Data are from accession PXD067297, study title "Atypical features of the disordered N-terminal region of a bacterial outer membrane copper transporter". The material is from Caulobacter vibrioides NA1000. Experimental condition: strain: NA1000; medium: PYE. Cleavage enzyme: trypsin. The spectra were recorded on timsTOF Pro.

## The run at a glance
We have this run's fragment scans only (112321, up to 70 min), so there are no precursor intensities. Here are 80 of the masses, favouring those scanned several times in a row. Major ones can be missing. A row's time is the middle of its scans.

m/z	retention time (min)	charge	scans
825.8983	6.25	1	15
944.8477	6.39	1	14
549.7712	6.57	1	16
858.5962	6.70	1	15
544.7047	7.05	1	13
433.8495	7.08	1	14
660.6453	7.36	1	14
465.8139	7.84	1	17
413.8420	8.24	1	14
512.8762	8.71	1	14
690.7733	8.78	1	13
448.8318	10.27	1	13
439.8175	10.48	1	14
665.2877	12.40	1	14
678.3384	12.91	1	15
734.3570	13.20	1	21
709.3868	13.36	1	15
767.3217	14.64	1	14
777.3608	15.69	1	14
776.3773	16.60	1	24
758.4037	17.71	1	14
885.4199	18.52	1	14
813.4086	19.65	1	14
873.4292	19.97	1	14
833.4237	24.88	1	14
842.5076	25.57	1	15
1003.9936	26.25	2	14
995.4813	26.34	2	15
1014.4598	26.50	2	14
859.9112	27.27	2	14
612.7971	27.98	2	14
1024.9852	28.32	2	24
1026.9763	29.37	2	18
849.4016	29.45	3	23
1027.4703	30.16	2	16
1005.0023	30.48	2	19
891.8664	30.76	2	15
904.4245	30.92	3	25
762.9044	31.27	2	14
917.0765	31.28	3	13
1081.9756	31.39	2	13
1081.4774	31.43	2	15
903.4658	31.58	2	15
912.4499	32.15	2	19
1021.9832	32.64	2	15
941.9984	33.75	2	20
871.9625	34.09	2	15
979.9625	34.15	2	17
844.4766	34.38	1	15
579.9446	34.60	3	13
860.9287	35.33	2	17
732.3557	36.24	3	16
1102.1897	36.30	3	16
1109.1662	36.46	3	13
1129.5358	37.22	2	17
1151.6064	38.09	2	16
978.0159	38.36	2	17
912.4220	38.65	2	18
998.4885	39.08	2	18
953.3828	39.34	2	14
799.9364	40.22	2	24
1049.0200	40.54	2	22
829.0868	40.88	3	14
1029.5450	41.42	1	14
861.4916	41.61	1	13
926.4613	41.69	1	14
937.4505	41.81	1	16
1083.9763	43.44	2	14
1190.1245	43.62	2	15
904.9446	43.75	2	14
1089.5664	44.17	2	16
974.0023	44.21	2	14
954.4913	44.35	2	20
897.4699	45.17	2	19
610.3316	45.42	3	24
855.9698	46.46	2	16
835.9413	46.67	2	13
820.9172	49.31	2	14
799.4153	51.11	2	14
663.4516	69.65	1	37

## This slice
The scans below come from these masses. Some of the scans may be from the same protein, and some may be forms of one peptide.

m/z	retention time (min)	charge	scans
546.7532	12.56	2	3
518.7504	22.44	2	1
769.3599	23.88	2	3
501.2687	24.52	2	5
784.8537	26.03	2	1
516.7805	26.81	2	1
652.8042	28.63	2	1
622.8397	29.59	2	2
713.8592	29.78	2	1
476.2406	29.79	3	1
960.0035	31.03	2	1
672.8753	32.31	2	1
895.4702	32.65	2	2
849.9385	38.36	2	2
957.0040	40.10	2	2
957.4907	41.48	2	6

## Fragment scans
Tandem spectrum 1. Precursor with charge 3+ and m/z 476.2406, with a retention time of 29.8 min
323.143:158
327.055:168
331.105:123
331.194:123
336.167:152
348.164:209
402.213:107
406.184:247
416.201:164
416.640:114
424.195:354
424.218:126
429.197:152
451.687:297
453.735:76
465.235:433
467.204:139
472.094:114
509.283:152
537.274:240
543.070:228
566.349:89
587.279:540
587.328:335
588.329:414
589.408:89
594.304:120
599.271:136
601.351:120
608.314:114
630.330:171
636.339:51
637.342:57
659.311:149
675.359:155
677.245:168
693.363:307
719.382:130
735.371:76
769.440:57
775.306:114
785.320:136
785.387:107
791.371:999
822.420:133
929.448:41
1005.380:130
Possible sequences: {"AHNTLVGFYGYGK": "99%"}
Source protein: TonB-dependent receptor (CCNA_03227, A0A0H3CB54)
Ion assignments:
m/z 791.371: y7
m/z 587.279: y5
m/z 424.195: b4
m/z 693.363: b7
m/z 406.184: b4-18
m/z 537.274: b5
m/z 323.143: b3
m/z 675.359: b7-18
m/z 509.283: a5
m/z 822.420: b8-18
m/z 424.218: y4
m/z 636.339: b6

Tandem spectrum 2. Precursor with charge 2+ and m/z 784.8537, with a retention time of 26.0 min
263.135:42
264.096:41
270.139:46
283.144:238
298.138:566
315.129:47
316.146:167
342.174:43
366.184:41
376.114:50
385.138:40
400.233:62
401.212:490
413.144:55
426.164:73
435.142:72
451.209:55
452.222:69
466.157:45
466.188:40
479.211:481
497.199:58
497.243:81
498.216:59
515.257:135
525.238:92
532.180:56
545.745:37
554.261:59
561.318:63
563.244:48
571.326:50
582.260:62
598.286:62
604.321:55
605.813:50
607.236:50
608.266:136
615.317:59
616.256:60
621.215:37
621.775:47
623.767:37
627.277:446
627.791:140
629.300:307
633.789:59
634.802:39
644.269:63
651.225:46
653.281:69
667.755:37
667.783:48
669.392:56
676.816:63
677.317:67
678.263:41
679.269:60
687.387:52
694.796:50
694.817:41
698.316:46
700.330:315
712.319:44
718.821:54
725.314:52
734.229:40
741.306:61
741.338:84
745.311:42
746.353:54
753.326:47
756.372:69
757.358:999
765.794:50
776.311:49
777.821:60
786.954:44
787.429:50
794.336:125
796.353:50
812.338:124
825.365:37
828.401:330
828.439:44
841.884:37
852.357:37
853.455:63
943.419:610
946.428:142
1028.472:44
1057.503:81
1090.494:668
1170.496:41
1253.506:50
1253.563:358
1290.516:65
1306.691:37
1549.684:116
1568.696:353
Possible sequences: unknown

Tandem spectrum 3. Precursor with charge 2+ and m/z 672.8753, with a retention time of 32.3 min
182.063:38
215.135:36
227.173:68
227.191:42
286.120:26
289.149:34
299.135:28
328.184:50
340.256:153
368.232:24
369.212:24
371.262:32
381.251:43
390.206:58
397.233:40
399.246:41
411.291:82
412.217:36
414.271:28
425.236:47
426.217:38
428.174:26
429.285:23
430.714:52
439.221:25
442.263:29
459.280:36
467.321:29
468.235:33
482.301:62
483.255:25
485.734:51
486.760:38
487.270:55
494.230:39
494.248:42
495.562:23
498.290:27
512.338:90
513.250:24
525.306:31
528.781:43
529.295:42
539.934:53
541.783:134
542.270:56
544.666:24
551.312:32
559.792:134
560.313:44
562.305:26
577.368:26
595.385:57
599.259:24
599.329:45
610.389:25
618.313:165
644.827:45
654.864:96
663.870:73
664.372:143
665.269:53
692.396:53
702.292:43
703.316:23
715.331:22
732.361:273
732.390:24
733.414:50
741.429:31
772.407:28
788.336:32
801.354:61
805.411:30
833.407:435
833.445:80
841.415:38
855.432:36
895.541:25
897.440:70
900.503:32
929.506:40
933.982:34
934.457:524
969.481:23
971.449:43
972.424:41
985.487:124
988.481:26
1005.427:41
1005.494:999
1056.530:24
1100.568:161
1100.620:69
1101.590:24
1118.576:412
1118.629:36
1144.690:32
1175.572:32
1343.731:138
Possible sequences: {"LLIATTNLDSQR": "99%"}
Source protein: Patatin family phospholipase domain protein (CCNA_03602, A0A0H3CCM4)
Ion assignments:
m/z 1005.494: y9
m/z 934.457: y8
m/z 833.407: y7
m/z 1118.576: y10
m/z 732.361: y6
m/z 618.313: y5
m/z 1100.568: y10-18
m/z 340.256: b3
m/z 664.372: parent-17(2+)
m/z 559.792: y10(2+)
m/z 512.338: b5
m/z 411.291: b4
m/z 663.870: parent-18(2+)
m/z 227.173: b2
m/z 390.206: y3
m/z 595.385: b6-18
m/z 494.248: y9-18(2+)
m/z 988.481: y9-17
m/z 715.331: y6-17

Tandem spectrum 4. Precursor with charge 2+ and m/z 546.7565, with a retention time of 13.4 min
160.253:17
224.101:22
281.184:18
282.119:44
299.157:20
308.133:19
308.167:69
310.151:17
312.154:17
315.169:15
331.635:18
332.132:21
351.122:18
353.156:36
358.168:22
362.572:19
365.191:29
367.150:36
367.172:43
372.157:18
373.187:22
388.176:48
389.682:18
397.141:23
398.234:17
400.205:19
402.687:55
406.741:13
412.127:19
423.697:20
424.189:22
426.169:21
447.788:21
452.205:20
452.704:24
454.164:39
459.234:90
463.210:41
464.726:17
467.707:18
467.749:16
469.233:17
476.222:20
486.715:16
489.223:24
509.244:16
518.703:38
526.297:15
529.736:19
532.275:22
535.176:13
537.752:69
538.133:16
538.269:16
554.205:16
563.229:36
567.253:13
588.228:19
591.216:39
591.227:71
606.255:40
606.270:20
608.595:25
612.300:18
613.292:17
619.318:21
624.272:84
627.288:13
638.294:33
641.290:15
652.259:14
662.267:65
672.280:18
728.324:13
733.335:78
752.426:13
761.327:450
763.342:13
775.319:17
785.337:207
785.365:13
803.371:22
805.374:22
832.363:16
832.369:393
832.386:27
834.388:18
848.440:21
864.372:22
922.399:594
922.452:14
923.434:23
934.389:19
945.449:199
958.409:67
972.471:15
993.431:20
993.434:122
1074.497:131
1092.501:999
Possible sequences: {"VAHGDSGHALE": "99%"}
Source protein: TonB-dependent receptor (CCNA_03227, A0A0H3CB54)
Ion assignments:
m/z 1092.501: parent
m/z 922.399: y9
m/z 761.327: b8
m/z 832.369: b9
m/z 785.337: y8
m/z 945.449: b10
m/z 993.434: y10
m/z 624.272: b7
m/z 733.335: a8
m/z 308.167: b3
m/z 537.752: parent-18(2+)
m/z 282.119: int. SGH
m/z 353.156: int. SGHA
m/z 365.191: b4
m/z 452.704: y9-18(2+)
m/z 613.292: y6
m/z 469.233: y4
m/z 567.253: b6
m/z 728.324: y7

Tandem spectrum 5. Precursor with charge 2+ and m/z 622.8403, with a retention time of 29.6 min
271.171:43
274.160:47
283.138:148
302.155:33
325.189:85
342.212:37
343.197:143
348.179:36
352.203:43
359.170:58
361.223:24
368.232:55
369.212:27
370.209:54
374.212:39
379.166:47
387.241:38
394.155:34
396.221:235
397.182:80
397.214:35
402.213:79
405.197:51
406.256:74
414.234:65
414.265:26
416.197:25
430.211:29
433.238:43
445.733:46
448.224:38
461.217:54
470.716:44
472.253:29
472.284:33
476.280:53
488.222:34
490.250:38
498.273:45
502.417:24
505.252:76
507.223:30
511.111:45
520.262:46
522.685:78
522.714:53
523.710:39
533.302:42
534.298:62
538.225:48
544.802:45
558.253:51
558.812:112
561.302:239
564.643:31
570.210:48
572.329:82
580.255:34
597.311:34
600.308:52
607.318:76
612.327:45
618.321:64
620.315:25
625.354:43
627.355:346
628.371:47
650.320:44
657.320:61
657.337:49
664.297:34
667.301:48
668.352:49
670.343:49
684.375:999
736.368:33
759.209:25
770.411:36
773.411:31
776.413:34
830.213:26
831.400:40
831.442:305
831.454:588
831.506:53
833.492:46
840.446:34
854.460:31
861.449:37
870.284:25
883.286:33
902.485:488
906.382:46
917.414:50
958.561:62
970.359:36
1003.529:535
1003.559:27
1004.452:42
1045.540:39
Possible sequences: {"GAITAFGGPVQAR": "99%"}
Source protein: Phosphonates import ATP-binding protein PhnC (phnC, Q9AB70)
Ion assignments:
m/z 684.375: y7
m/z 1003.529: y10
m/z 902.485: y9
m/z 627.355: y6
m/z 831.442: y8
m/z 561.302: b6
m/z 396.221: b5-18
m/z 343.197: b4
m/z 558.812: y11(2+)
m/z 325.189: b4-18
m/z 414.234: b5
m/z 618.321: b7
m/z 359.170: int. FGGP
m/z 600.308: b7-18
m/z 657.337: b8-18
m/z 533.302: a6
m/z 374.212: y3

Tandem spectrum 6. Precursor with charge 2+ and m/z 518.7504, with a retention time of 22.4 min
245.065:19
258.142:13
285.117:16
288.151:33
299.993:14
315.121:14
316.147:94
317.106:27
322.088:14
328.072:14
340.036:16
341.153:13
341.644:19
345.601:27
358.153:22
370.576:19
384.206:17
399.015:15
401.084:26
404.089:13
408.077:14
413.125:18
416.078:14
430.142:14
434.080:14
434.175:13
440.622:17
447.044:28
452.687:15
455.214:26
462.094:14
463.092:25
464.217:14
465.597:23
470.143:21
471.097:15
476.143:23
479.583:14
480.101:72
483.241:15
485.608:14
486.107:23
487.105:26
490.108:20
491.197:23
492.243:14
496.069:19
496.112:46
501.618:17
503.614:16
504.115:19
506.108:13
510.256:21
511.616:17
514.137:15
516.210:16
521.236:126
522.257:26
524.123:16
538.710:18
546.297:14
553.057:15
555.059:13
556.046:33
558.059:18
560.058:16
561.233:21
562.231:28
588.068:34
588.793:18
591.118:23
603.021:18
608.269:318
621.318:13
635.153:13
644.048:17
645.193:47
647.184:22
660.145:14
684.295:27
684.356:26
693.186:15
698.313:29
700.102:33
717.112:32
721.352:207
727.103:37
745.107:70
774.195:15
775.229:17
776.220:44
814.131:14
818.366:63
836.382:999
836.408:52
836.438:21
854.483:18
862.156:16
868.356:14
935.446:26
Possible sequences: {"TVDLSGGMEK": "99%"}
Source protein: TonB-dependent receptor (CCNA_03227, A0A0H3CB54)
Ion assignments:
m/z 836.382: y8
m/z 608.269: y6
m/z 721.352: y7
m/z 521.236: y5
m/z 316.147: b3
m/z 818.366: y8-18
m/z 288.151: a3
m/z 935.446: y9
m/z 464.217: y4
m/z 258.142: y2-18

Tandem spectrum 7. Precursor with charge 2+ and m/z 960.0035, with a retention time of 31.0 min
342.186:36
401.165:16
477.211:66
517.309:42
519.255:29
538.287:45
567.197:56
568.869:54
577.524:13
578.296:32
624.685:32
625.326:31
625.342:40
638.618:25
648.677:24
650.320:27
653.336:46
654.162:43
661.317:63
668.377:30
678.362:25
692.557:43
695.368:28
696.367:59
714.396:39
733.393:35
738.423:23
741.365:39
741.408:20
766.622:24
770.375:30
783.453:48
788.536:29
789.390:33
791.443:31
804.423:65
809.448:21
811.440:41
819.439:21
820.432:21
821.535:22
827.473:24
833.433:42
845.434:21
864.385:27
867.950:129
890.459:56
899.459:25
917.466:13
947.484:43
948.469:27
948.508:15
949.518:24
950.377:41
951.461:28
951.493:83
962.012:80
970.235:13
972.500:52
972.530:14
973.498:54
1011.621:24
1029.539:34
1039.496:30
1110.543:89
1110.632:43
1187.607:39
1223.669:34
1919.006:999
Possible sequences: {"ALAGPQGTLYGASSQAGTLR": "90%"}
Source protein: TonB-dependent receptor (CCNA_03227, A0A0H3CB54)
Ion assignments:
m/z 1919.006: parent
m/z 867.950: y18(2+)
m/z 1110.543: y11
m/z 951.493: parent-17(2+)
m/z 696.367: b8
m/z 890.459: y9
m/z 973.498: b10 isotope
m/z 972.500: b10
m/z 947.484: y10
m/z 517.309: y5
m/z 714.396: y7-18
m/z 1187.607: b13
m/z 1029.539: b11
m/z 578.296: b7-17
m/z 791.443: b9-18
m/z 678.362: b8-18
m/z 809.448: b9
m/z 819.439: y8

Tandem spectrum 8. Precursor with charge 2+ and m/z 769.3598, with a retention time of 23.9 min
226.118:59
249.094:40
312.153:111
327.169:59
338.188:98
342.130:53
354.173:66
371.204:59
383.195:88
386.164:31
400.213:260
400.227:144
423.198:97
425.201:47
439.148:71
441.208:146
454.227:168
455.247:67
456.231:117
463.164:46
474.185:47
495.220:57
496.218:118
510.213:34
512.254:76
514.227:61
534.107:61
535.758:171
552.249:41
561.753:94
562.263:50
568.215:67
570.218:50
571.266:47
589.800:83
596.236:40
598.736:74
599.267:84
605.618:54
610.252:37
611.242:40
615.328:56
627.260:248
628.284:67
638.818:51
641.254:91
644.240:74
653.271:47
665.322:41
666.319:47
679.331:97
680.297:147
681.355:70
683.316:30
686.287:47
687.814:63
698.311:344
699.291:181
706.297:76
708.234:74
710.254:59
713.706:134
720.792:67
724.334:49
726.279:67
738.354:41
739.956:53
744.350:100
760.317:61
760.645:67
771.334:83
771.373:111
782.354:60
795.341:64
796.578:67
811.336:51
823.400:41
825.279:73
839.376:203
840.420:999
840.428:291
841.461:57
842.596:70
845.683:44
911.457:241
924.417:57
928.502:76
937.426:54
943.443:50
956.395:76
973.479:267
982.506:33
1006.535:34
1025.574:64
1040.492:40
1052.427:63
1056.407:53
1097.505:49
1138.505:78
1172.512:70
Possible sequences: {"DEPVDAAPQQSPQGV": "99%"}
Source protein: Patatin family phospholipase domain protein (CCNA_03602, A0A0H3CCM4)
Ion assignments:
m/z 840.420: y8
m/z 698.311: b7
m/z 400.213: y4
m/z 627.260: b6
m/z 911.457: y9
m/z 454.227: int. PVDAA
m/z 680.297: b7-18
m/z 441.208: int. PQQS
m/z 312.153: int. PVD
m/z 383.195: y4-17
m/z 599.267: a6
m/z 1138.505: b11
m/z 795.341: b8
m/z 342.130: b3
m/z 1097.505: y11
m/z 666.319: int. PQQSPQ
m/z 823.400: y8-17
m/z 982.506: y10

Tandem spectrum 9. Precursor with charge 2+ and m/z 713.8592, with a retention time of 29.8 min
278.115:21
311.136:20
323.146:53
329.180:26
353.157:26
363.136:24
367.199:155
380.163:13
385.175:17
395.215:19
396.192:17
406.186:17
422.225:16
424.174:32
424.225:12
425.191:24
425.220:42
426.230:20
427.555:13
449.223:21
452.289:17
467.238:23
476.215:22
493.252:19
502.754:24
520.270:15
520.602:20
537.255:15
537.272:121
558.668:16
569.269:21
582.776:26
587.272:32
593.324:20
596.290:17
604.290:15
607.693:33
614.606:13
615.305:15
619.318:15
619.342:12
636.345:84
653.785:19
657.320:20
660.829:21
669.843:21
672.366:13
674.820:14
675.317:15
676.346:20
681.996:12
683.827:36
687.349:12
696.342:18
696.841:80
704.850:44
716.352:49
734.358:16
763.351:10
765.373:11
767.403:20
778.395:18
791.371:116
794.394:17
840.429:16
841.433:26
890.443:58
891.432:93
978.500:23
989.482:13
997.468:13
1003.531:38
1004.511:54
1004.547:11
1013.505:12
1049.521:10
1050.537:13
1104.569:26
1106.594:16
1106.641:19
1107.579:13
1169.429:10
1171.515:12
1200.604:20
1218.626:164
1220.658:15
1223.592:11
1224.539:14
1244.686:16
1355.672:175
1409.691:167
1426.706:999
The same neutral mass as scan 1, in a different charge state and at about the same time. Recurring here: that scan's b3, b5, b6, y4, y5 and y7.
Possible sequences: {"AHNTLVGFYGYGK": "99%"}
Source protein: TonB-dependent receptor (CCNA_03227, A0A0H3CB54)
Ion assignments:
m/z 1426.706: parent
m/z 1355.672: y12
m/z 1218.626: y11
m/z 367.199: y3
m/z 537.272: b5
m/z 791.371: y7
m/z 636.345: b6
m/z 890.443: y8
m/z 323.146: b3
m/z 704.850: parent-18(2+)
m/z 1003.531: y9
m/z 587.272: y5
m/z 329.180: int. NTL
m/z 353.157: int. HNT
m/z 1104.569: y10
m/z 278.115: int. GYG
m/z 676.346: b7-17
m/z 1200.604: y11-18
m/z 493.252: b9-18(2+)
m/z 396.192: y7(2+)
m/z 406.186: b4-18
m/z 840.429: b8
m/z 734.358: y6
m/z 619.318: b6-17
m/z 424.225: y4
m/z 1223.592: b11

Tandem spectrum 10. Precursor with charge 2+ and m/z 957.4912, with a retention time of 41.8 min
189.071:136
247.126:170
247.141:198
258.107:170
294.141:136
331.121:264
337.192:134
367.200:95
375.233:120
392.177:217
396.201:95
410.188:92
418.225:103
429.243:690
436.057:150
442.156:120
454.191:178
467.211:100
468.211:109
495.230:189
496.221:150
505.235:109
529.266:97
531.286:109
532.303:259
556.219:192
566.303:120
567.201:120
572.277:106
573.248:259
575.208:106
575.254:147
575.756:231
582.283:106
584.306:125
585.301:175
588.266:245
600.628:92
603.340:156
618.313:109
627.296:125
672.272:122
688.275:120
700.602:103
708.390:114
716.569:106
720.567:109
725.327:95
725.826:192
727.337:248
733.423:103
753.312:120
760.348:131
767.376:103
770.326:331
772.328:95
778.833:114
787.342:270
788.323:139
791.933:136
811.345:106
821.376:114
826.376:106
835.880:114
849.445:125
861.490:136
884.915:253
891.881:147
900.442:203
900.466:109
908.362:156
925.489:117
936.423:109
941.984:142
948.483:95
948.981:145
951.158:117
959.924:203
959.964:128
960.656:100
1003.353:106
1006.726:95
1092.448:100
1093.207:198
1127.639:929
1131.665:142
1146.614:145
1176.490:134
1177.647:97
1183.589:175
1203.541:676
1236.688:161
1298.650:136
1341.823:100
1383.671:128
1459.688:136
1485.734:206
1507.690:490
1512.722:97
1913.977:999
Possible sequences: {"SENLQ(deam)DVPVSIQALGSQK": "60%"}
Source protein: TonB-dependent receptor (CCNA_03227, A0A0H3CB54), if the peptide is right
Ion assignments:
m/z 1913.977: parent
m/z 1127.639: y11
m/z 770.326: b7-17
m/z 787.342: b7
m/z 331.121: b3
m/z 532.303: y5
m/z 573.248: b5
m/z 556.219: b5-17
m/z 1183.589: b11
m/z 603.340: y6
m/z 948.981: parent-17(2+)
m/z 849.445: y16(2+)
m/z 688.275: b6
m/z 948.483: parent-18(2+)

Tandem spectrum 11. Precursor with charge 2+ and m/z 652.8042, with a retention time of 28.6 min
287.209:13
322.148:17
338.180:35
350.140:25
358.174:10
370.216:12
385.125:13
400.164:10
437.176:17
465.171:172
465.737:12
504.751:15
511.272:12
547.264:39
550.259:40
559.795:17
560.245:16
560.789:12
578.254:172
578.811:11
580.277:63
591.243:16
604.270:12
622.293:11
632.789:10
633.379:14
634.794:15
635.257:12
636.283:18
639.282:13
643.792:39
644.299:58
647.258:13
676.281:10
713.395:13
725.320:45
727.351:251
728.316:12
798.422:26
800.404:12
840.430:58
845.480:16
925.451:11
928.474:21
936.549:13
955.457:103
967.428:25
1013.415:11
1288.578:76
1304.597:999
Possible sequences: {"(pyro)-QTHDIFQNYR": "99%"}
Source protein: TonB-dependent receptor (CCNA_03227, A0A0H3CB54)
Ion assignments:
m/z 1304.597: parent
m/z 727.351: y5
m/z 465.171: b4
m/z 578.254: b5
m/z 955.457: y7
m/z 580.277: y4
m/z 644.299: parent-18(2+) isotope
m/z 840.430: y6
m/z 725.320: b6
m/z 550.259: a5
m/z 643.792: parent-18(2+)
m/z 338.180: y2
m/z 350.140: b3
m/z 967.428: b8
m/z 437.176: a4
m/z 322.148: a3
m/z 560.245: b5-18

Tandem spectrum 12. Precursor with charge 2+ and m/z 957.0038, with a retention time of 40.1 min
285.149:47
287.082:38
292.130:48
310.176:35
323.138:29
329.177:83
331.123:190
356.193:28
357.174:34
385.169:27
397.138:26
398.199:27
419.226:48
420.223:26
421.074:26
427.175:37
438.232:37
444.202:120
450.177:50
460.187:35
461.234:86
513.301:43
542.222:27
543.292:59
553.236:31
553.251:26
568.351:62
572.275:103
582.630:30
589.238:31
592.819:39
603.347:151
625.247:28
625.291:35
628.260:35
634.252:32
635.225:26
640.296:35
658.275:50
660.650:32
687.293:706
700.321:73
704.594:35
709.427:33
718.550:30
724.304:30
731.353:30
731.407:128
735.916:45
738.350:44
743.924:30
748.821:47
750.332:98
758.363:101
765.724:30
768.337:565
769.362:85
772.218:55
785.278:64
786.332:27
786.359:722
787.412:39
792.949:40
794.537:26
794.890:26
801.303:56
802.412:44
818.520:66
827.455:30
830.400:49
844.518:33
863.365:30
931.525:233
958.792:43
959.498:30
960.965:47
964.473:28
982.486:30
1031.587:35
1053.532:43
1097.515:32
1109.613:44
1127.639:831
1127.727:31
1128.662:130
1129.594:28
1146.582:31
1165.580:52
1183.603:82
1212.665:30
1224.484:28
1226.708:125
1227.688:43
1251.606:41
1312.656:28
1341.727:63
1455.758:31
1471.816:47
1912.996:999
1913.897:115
Possible sequences: {"SENLQDVPVSIQALGSQK": "99%"}
Source protein: TonB-dependent receptor (CCNA_03227, A0A0H3CB54)
Ion assignments:
m/z 1912.996: parent
m/z 1127.639: y11
m/z 786.359: b7
m/z 687.293: b6
m/z 768.337: b7-18
m/z 931.525: y9
m/z 331.123: b3
m/z 603.347: y6
m/z 731.407: y7
m/z 1226.708: y12
m/z 444.202: b4
m/z 572.275: b5
m/z 758.363: a7
m/z 1341.727: y13
m/z 1165.580: b11-17
m/z 419.226: y4
m/z 1109.613: y11-18
m/z 427.175: b4-17
m/z 357.174: int. ENL
m/z 982.486: b9
m/z 827.455: y8-17
m/z 356.193: int. NLQ
m/z 964.473: b9-18

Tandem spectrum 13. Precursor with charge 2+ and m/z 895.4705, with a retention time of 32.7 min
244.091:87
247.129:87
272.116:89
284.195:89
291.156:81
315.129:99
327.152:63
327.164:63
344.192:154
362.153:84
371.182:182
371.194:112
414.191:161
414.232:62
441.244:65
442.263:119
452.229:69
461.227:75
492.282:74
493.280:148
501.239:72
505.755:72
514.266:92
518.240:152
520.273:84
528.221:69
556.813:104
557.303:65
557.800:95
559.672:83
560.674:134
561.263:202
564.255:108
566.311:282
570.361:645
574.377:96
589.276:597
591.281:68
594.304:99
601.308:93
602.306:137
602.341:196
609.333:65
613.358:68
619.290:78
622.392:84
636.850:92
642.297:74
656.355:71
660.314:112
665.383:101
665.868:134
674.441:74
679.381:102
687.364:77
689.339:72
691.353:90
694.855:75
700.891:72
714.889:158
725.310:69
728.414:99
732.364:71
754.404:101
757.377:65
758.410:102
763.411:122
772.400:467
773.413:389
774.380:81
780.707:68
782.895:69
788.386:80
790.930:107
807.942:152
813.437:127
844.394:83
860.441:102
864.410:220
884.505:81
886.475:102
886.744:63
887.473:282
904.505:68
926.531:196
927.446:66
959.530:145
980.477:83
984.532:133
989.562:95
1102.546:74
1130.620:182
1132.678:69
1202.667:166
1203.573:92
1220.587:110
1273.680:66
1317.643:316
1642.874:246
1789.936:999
Possible sequences: {"IITNKPSTAGFAAGVDVE": "99%"}
Source protein: TonB-dependent receptor (CCNA_03227, A0A0H3CB54)
Ion assignments:
m/z 1789.936: parent
m/z 570.361: b5
m/z 589.276: y6
m/z 772.400: b16(2+)
m/z 1642.874: b17
m/z 864.410: y9
m/z 561.263: int. PSTAGF
m/z 926.531: b9
m/z 1130.620: b11
m/z 714.889: b15(2+)
m/z 344.192: int. TNK
m/z 518.240: y5
m/z 813.437: b17-17(2+)
m/z 763.411: b16-18(2+)
m/z 442.263: b4
m/z 371.194: int. GVDV
m/z 660.314: y7
m/z 1220.587: y13
m/z 556.813: b11-18(2+)
m/z 886.475: parent-18(2+)
m/z 636.850: b13(2+)
m/z 247.129: y2
m/z 362.153: y3
m/z 461.227: y4
m/z 492.282: b10(2+)
m/z 642.297: y7-18
m/z 656.355: b14-18(2+)
m/z 441.244: int. TNKP
m/z 557.303: b11-17(2+)
m/z 414.232: int. KPST

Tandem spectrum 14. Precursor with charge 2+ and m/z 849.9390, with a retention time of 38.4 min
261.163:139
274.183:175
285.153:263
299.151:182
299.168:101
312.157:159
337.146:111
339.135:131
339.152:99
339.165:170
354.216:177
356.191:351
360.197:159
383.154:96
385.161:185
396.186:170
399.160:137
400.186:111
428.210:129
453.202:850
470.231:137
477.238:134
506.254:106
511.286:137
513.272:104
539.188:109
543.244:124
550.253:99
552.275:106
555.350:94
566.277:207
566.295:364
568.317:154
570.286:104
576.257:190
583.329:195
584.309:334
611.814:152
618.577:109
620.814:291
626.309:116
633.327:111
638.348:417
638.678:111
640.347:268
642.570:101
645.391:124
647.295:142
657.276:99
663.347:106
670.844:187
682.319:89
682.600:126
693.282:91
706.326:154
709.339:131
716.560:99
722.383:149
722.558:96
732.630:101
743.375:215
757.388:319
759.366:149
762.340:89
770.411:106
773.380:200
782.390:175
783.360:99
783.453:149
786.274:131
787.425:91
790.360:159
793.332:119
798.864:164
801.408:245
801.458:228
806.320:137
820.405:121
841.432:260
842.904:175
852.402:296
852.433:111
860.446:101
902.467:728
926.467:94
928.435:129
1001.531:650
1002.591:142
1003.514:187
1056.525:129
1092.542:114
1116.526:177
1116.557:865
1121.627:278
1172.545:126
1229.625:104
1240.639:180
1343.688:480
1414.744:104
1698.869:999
Possible sequences: {"GQVANLDVTYAGSYLK": "99%"}
Source protein: TonB-dependent receptor (CCNA_03227, A0A0H3CB54)
Ion assignments:
m/z 1698.869: parent
m/z 1116.557: y10
m/z 453.202: b5-17
m/z 902.467: y8
m/z 1001.531: y9
m/z 1343.688: y12
m/z 638.348: y6
m/z 566.295: b6-17
m/z 356.191: b4
m/z 757.388: y14(2+)
m/z 285.153: b3
m/z 841.432: parent-17(2+)
m/z 801.408: y7
m/z 583.329: b6
m/z 339.165: b4-17
m/z 470.231: b5
m/z 1172.545: b12-17
m/z 663.347: y12-18(2+)
m/z 1229.625: y11
m/z 1414.744: y13
m/z 299.168: int. QVA

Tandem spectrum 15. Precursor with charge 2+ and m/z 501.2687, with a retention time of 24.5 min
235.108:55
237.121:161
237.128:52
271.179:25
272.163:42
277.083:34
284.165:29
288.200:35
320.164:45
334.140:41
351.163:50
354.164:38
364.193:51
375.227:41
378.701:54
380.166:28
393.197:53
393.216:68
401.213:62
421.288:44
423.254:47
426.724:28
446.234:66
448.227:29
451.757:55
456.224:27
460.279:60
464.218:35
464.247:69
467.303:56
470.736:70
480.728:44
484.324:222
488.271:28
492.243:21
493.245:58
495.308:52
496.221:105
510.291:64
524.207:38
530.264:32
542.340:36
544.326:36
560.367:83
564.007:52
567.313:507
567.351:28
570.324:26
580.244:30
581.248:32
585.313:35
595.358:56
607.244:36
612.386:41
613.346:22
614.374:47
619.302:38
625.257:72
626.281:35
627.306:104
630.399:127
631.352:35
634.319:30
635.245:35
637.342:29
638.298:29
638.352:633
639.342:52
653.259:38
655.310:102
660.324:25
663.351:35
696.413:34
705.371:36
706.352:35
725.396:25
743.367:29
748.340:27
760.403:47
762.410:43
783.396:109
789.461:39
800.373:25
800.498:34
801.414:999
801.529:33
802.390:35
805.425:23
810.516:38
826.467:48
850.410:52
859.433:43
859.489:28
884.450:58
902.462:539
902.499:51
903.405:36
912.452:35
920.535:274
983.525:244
Relative to scan 14, this peptide measures about 697.34 Da lighter. Shared peaks include that scan's y6, y7 and y8.
Possible sequences: {"VTYAGSYLK": "99%"}
Source protein: TonB-dependent receptor (CCNA_03227, A0A0H3CB54)
Ion assignments:
m/z 801.414: y7
m/z 638.352: y6
m/z 902.462: y8
m/z 567.313: y5
m/z 783.396: y7-18
m/z 464.247: a5
m/z 510.291: y4
m/z 401.213: y7(2+)
m/z 884.450: y8-18
m/z 235.108: int. YA
m/z 364.193: b3
m/z 423.254: y3
m/z 284.165: y5(2+)
m/z 492.243: b5

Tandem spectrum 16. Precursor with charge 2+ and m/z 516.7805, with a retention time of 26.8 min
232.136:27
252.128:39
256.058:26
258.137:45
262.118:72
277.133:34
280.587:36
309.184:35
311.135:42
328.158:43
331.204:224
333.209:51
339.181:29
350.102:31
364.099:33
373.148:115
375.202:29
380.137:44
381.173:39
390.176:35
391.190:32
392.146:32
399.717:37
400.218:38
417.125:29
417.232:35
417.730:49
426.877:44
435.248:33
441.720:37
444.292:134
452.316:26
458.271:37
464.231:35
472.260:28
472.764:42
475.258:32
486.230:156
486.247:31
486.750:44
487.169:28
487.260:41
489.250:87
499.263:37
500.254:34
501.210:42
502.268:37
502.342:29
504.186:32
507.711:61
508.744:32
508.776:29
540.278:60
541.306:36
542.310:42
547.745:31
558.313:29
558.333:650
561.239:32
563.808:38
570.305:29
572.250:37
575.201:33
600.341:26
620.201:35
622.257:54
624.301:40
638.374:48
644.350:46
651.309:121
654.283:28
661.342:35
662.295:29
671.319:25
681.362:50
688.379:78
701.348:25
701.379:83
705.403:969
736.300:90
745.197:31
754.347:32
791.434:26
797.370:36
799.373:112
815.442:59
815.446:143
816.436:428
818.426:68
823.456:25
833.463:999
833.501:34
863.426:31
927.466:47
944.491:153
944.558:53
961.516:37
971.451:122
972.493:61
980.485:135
Possible sequences: {"AQQFNLVGR": "99%"}
Source protein: Phosphonates import ATP-binding protein PhnC (phnC, Q9AB70)
Ion assignments:
m/z 833.463: y7
m/z 705.403: y6
m/z 558.333: y5
m/z 816.436: y7-17
m/z 331.204: y3
m/z 944.491: y8-17
m/z 444.292: y4
m/z 688.379: y6-17
m/z 262.118: int. FN
m/z 328.158: b3
m/z 311.135: b3-17
m/z 572.250: b5-17
m/z 961.516: y8
m/z 541.306: y5-17
m/z 417.232: y7(2+)
m/z 390.176: int. QFN
m/z 375.202: int. FNL
m/z 232.136: y2

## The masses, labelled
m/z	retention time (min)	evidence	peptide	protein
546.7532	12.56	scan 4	VAHGDSGHALE	TonB-dependent receptor (A0A0H3CB54)
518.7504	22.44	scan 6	TVDLSGGMEK	TonB-dependent receptor (A0A0H3CB54)
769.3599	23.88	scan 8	DEPVDAAPQQSPQGV	Patatin family phospholipase domain protein (A0A0H3CCM4)
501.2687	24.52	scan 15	VTYAGSYLK	TonB-dependent receptor (A0A0H3CB54)
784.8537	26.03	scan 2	unassigned	-
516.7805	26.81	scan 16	AQQFNLVGR	phnC
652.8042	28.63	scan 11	(pyro)-QTHDIFQNYR	TonB-dependent receptor (A0A0H3CB54)
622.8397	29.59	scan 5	GAITAFGGPVQAR	phnC
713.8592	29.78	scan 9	AHNTLVGFYGYGK	TonB-dependent receptor (A0A0H3CB54)
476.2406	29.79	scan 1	AHNTLVGFYGYGK	TonB-dependent receptor (A0A0H3CB54)
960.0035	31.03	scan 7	ALAGPQGTLYGASSQAGTLR	TonB-dependent receptor (A0A0H3CB54)
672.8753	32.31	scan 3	LLIATTNLDSQR	Patatin family phospholipase domain protein (A0A0H3CCM4)
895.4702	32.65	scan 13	IITNKPSTAGFAAGVDVE	TonB-dependent receptor (A0A0H3CB54)
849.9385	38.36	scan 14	GQVANLDVTYAGSYLK	TonB-dependent receptor (A0A0H3CB54)
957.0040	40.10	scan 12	SENLQDVPVSIQALGSQK	TonB-dependent receptor (A0A0H3CB54)
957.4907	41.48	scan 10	SENLQ(deam)DVPVSIQALGSQK (uncertain)	TonB-dependent receptor (A0A0H3CB54), if the peptide is right

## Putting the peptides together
- Scans 1, 4, 6, 7, 9, 11, 12, 13, 14 and 15: 9 peptides of TonB-dependent receptor (CCNA_03227, A0A0H3CB54). These scans cover residues 51-68, 147-184, 188-198, 325-340, 413-422, 476-488 and 735-744 of its 796 residues. Scan 10 may belong here too.
- Scans 3 and 8: 2 peptides of Patatin family phospholipase domain protein (CCNA_03602, A0A0H3CCM4). These scans cover residues 191-202 and 410-424 of its 424 residues.
- Scans 5 and 16: 2 peptides of Phosphonates import ATP-binding protein PhnC (phnC, Q9AB70). These scans cover residues 63-75 and 93-101 of its 264 residues.